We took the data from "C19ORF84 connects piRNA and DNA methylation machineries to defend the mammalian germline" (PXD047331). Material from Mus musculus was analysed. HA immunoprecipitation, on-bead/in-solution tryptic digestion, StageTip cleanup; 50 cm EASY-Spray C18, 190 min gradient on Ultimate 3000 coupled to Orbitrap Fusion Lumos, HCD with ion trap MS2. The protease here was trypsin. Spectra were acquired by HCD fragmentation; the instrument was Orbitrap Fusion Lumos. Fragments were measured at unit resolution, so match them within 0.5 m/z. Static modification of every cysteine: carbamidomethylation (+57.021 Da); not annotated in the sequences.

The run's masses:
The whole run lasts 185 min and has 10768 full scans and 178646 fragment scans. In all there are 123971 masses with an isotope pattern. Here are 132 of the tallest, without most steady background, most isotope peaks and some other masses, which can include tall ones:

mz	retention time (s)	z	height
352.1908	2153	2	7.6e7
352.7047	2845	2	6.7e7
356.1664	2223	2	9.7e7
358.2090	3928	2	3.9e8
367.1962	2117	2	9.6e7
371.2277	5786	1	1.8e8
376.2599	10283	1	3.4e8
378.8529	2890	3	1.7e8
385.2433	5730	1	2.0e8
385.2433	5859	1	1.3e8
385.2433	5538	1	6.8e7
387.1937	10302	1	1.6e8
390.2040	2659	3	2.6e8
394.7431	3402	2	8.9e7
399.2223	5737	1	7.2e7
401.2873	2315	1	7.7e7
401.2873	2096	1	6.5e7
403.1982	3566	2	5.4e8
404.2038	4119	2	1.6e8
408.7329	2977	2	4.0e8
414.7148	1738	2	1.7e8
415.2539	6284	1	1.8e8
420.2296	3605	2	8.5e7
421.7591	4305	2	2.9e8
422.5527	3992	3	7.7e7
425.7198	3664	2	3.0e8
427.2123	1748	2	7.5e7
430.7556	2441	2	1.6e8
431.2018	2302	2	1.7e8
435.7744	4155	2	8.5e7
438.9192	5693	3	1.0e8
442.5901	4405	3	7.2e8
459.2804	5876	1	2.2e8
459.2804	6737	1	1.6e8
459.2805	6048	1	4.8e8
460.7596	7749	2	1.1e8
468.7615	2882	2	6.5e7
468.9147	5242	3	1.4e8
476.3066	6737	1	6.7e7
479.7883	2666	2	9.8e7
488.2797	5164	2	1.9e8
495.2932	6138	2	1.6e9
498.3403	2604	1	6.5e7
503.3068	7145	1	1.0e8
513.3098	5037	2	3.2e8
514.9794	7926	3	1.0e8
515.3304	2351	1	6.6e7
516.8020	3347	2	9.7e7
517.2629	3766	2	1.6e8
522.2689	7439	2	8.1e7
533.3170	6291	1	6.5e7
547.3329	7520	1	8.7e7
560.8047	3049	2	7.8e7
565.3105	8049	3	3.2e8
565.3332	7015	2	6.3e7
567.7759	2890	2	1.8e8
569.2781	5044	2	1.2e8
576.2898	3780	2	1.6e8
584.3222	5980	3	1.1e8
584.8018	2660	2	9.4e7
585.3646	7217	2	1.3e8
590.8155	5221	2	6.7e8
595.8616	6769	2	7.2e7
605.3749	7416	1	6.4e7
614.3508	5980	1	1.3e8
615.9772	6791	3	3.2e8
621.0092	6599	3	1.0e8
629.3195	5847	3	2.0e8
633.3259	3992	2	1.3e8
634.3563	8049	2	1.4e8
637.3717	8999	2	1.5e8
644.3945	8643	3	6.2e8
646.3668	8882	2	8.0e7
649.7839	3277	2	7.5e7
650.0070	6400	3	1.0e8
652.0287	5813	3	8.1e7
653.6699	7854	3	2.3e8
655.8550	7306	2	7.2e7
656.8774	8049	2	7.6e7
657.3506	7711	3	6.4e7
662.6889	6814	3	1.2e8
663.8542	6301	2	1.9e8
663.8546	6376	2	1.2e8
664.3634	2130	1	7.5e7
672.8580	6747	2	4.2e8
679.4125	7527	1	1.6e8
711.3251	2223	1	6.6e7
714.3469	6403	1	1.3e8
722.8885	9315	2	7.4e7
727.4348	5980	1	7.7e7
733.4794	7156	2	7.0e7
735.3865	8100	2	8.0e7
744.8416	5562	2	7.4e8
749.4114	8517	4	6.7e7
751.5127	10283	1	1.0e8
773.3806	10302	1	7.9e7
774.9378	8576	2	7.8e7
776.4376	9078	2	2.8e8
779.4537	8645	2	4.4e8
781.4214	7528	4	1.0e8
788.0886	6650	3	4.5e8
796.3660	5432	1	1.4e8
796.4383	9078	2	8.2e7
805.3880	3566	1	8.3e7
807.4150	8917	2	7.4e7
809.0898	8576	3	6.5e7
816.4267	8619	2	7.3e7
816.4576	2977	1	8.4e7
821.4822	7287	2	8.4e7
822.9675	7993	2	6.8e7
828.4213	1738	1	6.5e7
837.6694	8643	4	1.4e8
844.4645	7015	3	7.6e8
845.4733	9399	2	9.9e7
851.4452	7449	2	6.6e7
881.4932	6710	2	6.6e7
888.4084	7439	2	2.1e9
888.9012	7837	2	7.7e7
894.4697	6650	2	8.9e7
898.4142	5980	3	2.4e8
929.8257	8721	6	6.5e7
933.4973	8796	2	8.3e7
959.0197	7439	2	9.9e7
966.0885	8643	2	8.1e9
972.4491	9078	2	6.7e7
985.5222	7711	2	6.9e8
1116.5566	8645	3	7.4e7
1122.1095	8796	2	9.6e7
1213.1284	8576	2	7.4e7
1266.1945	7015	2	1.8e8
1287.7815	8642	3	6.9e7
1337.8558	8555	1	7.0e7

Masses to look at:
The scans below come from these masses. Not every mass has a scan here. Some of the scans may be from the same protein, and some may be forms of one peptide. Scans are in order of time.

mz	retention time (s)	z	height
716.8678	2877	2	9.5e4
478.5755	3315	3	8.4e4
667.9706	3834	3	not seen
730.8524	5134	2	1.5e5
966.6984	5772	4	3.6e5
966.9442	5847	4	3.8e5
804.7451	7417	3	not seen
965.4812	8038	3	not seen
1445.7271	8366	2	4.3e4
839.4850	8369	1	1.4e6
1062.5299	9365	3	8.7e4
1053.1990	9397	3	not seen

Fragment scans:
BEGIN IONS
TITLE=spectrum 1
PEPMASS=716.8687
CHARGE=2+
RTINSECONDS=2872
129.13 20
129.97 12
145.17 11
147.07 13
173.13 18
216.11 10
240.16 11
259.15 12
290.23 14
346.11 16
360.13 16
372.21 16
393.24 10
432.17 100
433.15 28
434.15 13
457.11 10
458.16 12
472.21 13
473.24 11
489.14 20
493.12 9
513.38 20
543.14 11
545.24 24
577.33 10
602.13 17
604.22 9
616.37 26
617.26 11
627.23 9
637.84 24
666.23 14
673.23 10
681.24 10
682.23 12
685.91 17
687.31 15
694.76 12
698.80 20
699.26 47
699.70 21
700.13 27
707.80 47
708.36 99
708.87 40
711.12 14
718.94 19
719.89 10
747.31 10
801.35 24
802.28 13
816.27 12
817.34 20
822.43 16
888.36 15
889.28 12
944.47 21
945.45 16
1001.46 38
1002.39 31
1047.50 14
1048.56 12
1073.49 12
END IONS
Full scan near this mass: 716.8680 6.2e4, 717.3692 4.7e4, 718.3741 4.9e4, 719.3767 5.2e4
Assigned peaks: {"y1-H2O+": 129.13, "y1+": 147.07, "b4+": 360.13, "y4+": 432.17, "y4+ iso1": 433.15, "b5-NH3+": 472.21, "b5+": 489.14, "y5+": 545.24, "y6+": 616.37, "b6+": 617.26, "y12++": 637.84, "y7+": 687.31, "prec-H2O++": 707.80, "y8+": 816.27, "b8+": 817.34, "b9+": 888.36, "y9+": 944.47, "b10+": 1001.46, "y10+": 1073.49}
Sequences that fit:
* TGNSEKEAALPSTK (very high)

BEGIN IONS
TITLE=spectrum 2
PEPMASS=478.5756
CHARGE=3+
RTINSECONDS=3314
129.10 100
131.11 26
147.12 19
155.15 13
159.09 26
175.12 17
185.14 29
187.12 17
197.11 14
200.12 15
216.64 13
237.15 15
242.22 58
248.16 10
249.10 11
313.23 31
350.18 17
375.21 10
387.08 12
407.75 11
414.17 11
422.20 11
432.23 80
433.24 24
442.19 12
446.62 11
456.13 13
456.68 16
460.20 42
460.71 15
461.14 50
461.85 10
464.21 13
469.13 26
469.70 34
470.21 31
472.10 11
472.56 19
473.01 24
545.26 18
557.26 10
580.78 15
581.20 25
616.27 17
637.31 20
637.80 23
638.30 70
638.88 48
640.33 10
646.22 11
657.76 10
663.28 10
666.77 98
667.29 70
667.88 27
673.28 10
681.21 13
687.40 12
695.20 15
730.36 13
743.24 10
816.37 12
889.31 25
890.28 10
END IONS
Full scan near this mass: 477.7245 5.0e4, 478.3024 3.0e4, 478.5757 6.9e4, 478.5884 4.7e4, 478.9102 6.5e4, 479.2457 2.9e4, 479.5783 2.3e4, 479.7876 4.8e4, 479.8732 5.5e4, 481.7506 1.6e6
Compared with scan 1, the neutral mass is about 0.98 Da heavier. Shared peaks include scan 1's y1+, y4+, y5+, y6+, y7+, y8+ and y12++.
Assigned peaks: {"y1-H2O+": 129.10, "a2+": 131.11, "y1+": 147.12, "b2+": 159.09, "y2+": 248.16, "y4+": 432.23, "y4+ iso1": 433.24, "y5+": 545.26, "y11++": 581.20, "y6+": 616.27, "y12++": 638.30, "y13++": 666.77, "y7+": 687.40, "y8+": 816.37, "b9+": 889.31, "b9+ iso1": 890.28}
Sequences that fit:
* TGN[Deamidated]SEKEAALPSTK (high)

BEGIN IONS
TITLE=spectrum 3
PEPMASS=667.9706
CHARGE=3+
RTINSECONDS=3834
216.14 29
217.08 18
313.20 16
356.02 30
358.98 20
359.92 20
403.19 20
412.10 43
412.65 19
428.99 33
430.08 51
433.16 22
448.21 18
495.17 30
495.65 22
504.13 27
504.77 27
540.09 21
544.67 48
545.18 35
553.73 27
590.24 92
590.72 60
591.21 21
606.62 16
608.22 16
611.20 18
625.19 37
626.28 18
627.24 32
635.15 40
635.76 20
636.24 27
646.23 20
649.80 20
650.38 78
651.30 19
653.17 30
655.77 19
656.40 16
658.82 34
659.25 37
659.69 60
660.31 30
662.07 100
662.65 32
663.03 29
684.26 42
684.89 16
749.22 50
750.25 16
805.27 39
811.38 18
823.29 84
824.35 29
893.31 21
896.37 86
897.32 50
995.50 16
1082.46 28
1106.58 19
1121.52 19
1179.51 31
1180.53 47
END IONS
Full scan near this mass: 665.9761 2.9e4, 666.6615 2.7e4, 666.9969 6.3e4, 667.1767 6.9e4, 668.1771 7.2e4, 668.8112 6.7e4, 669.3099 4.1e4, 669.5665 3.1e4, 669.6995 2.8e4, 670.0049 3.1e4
Assigned peaks: {"b5++": 313.20, "b7++": 412.10, "y3+": 433.16, "b9-H2O++": 495.17, "b9++": 504.13, "b10++": 553.73, "y10++": 590.24, "b5-NH3+": 608.22, "b5+": 625.19, "b5+ iso1": 626.28, "b11++": 627.24, "y5+": 635.15, "prec-H2O+++": 662.07, "b12++": 684.26, "y6+": 749.22, "y6+ iso1": 750.25, "b7-H2O+": 805.27, "b7+": 823.29, "b7+ iso1": 824.35, "y7+": 896.37, "y7+ iso1": 897.32, "y8+": 995.50, "y9+": 1082.46, "b10+": 1106.58, "y10+": 1179.51}
Sequences that fit:
* ERDHSPTPSVFNSDEER (very high)

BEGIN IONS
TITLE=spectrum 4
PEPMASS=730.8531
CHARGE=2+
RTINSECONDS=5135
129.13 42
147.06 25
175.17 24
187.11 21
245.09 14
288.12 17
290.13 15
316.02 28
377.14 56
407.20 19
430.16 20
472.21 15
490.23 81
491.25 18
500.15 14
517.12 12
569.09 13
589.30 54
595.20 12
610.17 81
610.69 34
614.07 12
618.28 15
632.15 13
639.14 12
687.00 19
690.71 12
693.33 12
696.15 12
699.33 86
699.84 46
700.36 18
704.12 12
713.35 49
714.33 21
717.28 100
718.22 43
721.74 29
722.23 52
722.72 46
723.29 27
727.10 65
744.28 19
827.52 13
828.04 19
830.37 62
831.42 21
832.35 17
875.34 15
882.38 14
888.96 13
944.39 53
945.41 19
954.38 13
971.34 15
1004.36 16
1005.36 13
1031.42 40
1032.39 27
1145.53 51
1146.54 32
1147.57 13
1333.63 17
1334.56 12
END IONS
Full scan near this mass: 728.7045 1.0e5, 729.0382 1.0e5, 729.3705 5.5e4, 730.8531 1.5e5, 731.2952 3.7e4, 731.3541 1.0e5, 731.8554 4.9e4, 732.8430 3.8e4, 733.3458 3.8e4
Assigned peaks: {"y1+": 175.17, "b2+": 187.11, "a3+": 288.12, "y2+": 290.13, "b3+": 316.02, "y3+": 377.14, "b4+": 430.16, "y4-H2O+": 472.21, "y4+": 490.23, "y4+ iso1": 491.25, "b5-NH3+": 500.15, "b5+": 517.12, "y5+": 589.30, "b6-NH3+": 614.07, "y6+": 717.28, "y6+ iso1": 718.22, "prec-H2O++": 722.23, "prec-NH3++": 722.72, "b7+": 744.28, "y7+": 830.37, "y7+ iso1": 831.42, "y8+": 944.39, "y8+ iso1": 945.41, "b9-NH3+": 954.38, "b9+": 971.34, "y9+": 1031.42, "y9+ iso1": 1032.39, "y10+": 1145.53, "y10+ iso1": 1146.54}
Sequences that fit:
* AN[Deamidated]ENSNIQVLSDR (very high)

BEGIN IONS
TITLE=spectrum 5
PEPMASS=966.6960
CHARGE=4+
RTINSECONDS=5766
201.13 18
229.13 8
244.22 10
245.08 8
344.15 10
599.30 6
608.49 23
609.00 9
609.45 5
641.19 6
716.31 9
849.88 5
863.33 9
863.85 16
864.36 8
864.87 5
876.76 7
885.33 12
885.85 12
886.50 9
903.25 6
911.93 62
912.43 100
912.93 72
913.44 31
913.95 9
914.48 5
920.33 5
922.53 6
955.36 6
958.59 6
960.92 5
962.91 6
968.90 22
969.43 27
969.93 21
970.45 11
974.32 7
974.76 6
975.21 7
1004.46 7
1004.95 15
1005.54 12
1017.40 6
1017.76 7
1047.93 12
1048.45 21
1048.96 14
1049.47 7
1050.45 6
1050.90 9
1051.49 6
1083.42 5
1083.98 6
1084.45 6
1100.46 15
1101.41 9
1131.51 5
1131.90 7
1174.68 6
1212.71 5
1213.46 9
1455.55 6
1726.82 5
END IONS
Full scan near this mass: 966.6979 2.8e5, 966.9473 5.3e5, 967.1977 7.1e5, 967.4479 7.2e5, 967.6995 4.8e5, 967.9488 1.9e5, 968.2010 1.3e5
Assigned peaks: {"a2+": 201.13, "b2+": 229.13, "y2+": 244.22, "b3+": 344.15, "y18+++": 608.49, "b6+": 716.31, "b14++": 849.88, "y17++": 863.85, "b15++": 885.33, "y18++": 912.43, "y19++": 969.43, "y28+++": 974.32, "y20++": 1004.95, "y29+++": 1017.40, "y21++": 1048.45, "b9+": 1100.46, "b9+ iso1": 1101.41, "y34+++": 1212.71, "b12+": 1455.55}
Sequences that fit:
* DLDENEVERPEEENASANPPSGIEEEAAENGVAKPK (high)

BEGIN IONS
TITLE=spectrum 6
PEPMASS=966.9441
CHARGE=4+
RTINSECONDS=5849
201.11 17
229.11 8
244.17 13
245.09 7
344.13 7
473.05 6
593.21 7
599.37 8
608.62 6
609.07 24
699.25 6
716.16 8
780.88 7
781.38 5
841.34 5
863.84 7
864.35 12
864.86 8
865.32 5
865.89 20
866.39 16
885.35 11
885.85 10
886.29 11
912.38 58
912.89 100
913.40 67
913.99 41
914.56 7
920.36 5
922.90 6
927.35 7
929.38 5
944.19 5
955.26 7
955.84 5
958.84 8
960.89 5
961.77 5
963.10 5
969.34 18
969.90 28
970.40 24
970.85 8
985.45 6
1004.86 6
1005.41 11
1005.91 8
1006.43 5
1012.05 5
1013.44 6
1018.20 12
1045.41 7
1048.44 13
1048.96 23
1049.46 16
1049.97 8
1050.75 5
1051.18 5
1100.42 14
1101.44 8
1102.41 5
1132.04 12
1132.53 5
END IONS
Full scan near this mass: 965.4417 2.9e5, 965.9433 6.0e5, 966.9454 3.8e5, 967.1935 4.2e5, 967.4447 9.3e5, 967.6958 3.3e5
Compared with scan 5, the neutral mass is about 0.99 Da heavier. Recurring here: scan 5's b3+, b6+, b9+, b15++, y2+, y18++, y19++ and y20++.
Assigned peaks: {"a2+": 201.11, "b2+": 229.11, "y2+": 244.17, "b3+": 344.13, "b4+": 473.05, "y18+++": 609.07, "b6+": 716.16, "b15++": 885.35, "y18++": 912.89, "b8-NH3+": 927.35, "y19++": 969.90, "y10+": 985.45, "y20++": 1005.41, "y21++": 1048.96, "b9+": 1100.42, "b9+ iso1": 1101.44}
Sequences that fit:
* DLDENEVERPEEENASANPPSGIEEEAAEN[Deamidated]GVAKPK (high)

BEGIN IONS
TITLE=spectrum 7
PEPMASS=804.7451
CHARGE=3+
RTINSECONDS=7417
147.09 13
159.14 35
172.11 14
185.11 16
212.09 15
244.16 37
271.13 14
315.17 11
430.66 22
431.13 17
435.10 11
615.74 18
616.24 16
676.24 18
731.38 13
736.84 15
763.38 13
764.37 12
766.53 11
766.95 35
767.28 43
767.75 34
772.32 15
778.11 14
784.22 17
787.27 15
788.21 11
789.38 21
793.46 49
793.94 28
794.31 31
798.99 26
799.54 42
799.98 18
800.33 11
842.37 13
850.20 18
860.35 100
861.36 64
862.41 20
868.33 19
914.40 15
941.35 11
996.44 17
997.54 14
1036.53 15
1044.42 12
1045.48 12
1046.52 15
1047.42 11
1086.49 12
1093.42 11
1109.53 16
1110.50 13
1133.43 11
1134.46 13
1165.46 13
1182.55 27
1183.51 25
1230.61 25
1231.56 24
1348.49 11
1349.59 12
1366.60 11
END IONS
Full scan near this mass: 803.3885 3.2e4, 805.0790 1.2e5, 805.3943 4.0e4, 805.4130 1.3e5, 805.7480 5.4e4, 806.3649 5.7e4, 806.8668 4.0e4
Assigned peaks: {"y1+": 147.09, "imm(W)": 159.14, "b2+": 172.11, "b3+": 271.13, "y8++": 430.66, "y11++": 615.74, "y6+": 676.24, "y7+": 763.38, "y15++": 789.38, "prec-H2O+++": 798.99, "y8-H2O+": 842.37, "y8+": 860.35, "y8+ iso1": 861.36, "y17++": 914.40, "a10+": 996.44, "y19++": 1036.53, "y9+": 1046.52, "y9+ iso1": 1047.42, "y10+": 1133.43, "b12+": 1182.55, "b12+ iso1": 1183.51, "y11+": 1230.61, "y11+ iso1": 1231.56, "b14+": 1366.60}
Sequences that fit:
* GNVAFPHLTSSAPSWPSLVDTTK (very high)

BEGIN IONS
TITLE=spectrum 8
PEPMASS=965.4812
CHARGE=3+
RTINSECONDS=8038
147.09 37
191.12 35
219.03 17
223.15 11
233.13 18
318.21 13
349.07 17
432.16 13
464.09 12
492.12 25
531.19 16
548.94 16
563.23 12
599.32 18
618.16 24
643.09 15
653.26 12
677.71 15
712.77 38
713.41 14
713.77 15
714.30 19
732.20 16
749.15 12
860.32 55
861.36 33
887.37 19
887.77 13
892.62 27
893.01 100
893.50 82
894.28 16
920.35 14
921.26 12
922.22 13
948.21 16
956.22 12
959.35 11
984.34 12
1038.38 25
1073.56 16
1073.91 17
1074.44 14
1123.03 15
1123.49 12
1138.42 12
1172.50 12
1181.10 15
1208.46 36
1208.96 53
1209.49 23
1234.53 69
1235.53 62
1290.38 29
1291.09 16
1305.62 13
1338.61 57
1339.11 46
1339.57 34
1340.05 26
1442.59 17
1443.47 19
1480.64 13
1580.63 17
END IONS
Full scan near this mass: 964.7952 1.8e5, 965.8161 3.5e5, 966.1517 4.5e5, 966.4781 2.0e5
Assigned peaks: {"y1+": 147.09, "a2+": 191.12, "b2+": 219.03, "y3+": 349.07, "y4+": 464.09, "y5+": 563.23, "y12++": 653.26, "b7+ or y21+++": 749.15, "y8+": 860.32, "y8+ iso1": 861.36, "y25+++": 893.01, "y19++": 1038.38, "y20++": 1073.91, "y21++": 1123.03, "y23++": 1208.96, "y11+": 1234.53, "y11+ iso1": 1235.53, "y24++": 1290.38, "y12+": 1305.62, "y25++": 1338.61, "y15+": 1580.63}
Sequences that fit:
* AFPYGNVAFPHLTSSAPSW[Trp->Kynurenin]PSLVDTTK (high)

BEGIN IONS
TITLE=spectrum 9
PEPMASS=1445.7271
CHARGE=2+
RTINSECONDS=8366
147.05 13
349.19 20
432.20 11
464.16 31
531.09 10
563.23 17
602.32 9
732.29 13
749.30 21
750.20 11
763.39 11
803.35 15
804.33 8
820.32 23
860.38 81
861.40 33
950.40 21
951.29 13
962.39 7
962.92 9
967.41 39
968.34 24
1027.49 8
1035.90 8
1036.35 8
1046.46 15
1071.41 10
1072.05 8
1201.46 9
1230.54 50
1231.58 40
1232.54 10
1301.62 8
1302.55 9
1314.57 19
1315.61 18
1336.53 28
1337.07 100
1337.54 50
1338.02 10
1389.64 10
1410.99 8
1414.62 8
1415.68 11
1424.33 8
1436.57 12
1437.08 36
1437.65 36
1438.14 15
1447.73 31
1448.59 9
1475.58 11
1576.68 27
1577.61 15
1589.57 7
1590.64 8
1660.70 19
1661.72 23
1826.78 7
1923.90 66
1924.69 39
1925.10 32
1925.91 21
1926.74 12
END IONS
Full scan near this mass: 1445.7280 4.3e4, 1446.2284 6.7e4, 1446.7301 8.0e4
Against scan 8, this peptide measures about 3.98 Da lighter. Shared peaks include that scan's y1+, y3+, y4+, y5+ and y8+. Shifted by that mass, divided by the ion's charge: scan 8's y11+ to 1230.54, y12+ to 1301.62, y15+ to 1576.68, y19++ to 1035.90, y25++ to 1337.07.
Assigned peaks: {"y1+": 147.05, "y3+": 349.19, "y4+": 464.16, "y5+": 563.23, "b7-NH3+": 732.29, "b7+": 749.30, "b7+ iso1": 750.20, "y7+": 763.39, "b8-NH3+": 803.35, "b8-NH3+ iso1": 804.33, "b8+": 820.32, "y8+": 860.38, "y8+ iso1": 861.40, "b9-NH3+": 950.40, "b9-NH3+ iso1": 951.29, "y18++": 962.92, "b9+": 967.41, "b9+ iso1": 968.34, "y19++": 1035.90, "a10+": 1036.35, "y9+ or b10-H2O+": 1046.46, "y20++": 1071.41, "b11+": 1201.46, "y11+": 1230.54, "y11+ iso1": 1231.58, "y12+": 1301.62, "b12+": 1314.57, "b12+ iso1": 1315.61, "y25++": 1337.07, "b13+": 1415.68, "prec-H2O++": 1437.08, "prec-NH3++": 1437.65, "y14+": 1475.58, "y15+": 1576.68, "y15+ iso1": 1577.61, "b15+": 1589.57, "b15+ iso1": 1590.64, "b16+": 1660.70, "b16+ iso1": 1661.72, "y18+": 1923.90}
Sequences that fit:
* AFPYGNVAFPHLTSSAPSWPSLVDTTK (very high)

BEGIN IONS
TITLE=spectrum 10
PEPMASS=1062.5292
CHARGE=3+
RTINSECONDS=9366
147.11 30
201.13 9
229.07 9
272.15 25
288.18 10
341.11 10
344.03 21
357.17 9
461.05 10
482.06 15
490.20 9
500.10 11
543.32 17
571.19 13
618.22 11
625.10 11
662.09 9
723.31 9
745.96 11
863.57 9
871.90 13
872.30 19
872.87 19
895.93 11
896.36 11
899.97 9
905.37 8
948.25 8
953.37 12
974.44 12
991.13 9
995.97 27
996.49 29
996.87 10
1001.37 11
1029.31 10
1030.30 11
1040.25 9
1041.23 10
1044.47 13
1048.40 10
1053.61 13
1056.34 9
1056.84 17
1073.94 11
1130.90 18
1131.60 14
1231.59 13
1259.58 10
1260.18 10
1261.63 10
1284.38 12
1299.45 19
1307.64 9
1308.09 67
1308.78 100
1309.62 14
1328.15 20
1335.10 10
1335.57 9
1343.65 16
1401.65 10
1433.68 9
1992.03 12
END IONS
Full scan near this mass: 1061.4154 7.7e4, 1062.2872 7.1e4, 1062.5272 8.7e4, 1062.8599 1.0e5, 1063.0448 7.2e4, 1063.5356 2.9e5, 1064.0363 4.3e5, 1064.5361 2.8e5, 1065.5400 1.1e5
Assigned peaks: {"b3+": 272.15, "a4+": 357.17, "y3+": 490.20, "b5+": 500.10, "a6+": 543.32, "b6+": 571.19, "y4+": 618.22, "y24+++": 896.36, "y16++": 996.49, "prec-H2O+++": 1056.84, "y18++": 1073.94, "y19++": 1130.90, "y21++": 1231.59, "y22++": 1259.58, "y10-NH3+": 1307.64, "y23++": 1308.09, "y24++": 1343.65, "y25++": 1401.65}
Sequences that fit:
* GVDLDAPGSINGVPLLEVDLDSFEDKPW[Dioxidation]R (low)

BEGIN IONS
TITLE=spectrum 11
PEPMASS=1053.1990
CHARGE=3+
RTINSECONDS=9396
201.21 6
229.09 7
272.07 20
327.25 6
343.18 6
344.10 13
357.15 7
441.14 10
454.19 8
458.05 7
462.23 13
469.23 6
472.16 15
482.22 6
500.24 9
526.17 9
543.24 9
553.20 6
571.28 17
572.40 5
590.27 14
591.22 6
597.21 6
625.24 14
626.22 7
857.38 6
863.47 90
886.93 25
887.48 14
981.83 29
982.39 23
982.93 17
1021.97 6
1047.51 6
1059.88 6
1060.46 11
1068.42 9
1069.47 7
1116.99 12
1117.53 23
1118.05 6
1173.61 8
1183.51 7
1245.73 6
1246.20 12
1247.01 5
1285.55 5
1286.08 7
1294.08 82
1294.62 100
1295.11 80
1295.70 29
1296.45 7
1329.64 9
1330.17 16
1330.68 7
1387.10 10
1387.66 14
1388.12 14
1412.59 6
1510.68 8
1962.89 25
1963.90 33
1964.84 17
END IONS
Assigned peaks: {"b3+": 272.07, "a4+": 357.15, "y3+": 462.23, "a5+": 472.16, "b5-H2O+": 482.22, "b5+": 500.24, "a6+": 543.24, "b6-H2O+": 553.20, "b6+": 571.28, "b6+ iso1": 572.40, "y4+": 590.27, "y4+ iso1": 591.22, "y23+++": 863.47, "y24+++": 886.93, "y16++": 981.83, "prec-H2O+++": 1047.51, "y18++": 1060.46, "y8+": 1068.42, "y8+ iso1": 1069.47, "y19++": 1117.53, "y20++": 1173.61, "y9+": 1183.51, "y22++": 1245.73, "y23++": 1294.62, "y24++": 1330.17, "y25++": 1387.10, "b27-H2O++": 1388.12, "y12+": 1510.68, "y16+": 1962.89, "y16+ iso1": 1963.90}
Sequences that fit:
* GVDLDAPGSINGVPLLEVDLDSFEDKPW[Trp->Kynurenin]R (high)

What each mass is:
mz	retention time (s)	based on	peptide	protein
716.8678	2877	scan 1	TGNSEKEAALPSTK	Fip1l1
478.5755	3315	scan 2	TGN[Deamidated]SEKEAALPSTK	Fip1l1
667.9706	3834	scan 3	ERDHSPTPSVFNSDEER	Fip1l1
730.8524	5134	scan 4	AN[Deamidated]ENSNIQVLSDR	Fip1l1
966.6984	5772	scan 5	DLDENEVERPEEENASANPPSGIEEEAAENGVAKPK	Fip1l1
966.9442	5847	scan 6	DLDENEVERPEEENASANPPSGIEEEAAEN[Deamidated]GVAKPK	Fip1l1
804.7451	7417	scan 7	GNVAFPHLTSSAPSWPSLVDTTK	Fip1l1
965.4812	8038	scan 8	AFPYGNVAFPHLTSSAPSW[Trp->Kynurenin]PSLVDTTK	Fip1l1
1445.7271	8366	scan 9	AFPYGNVAFPHLTSSAPSWPSLVDTTK	Fip1l1
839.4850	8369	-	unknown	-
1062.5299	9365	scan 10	GVDLDAPGSINGVPLLEVDLDSFEDKPW[Dioxidation]R (only a guess)	Fip1l1, if the peptide is right
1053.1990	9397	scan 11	GVDLDAPGSINGVPLLEVDLDSFEDKPW[Trp->Kynurenin]R	Fip1l1

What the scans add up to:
- Scans 1, 2, 3, 4, 5, 6, 7, 8, 9 and 11: 7 peptides of Pre-mRNA 3'-end-processing factor FIP1 (Fip1l1, Q9D824). These scans cover residues 41-76, 137-165, 217-230, 308-320, 408-434 and 475-491 of its 581 residues. Scan 10 may belong here too.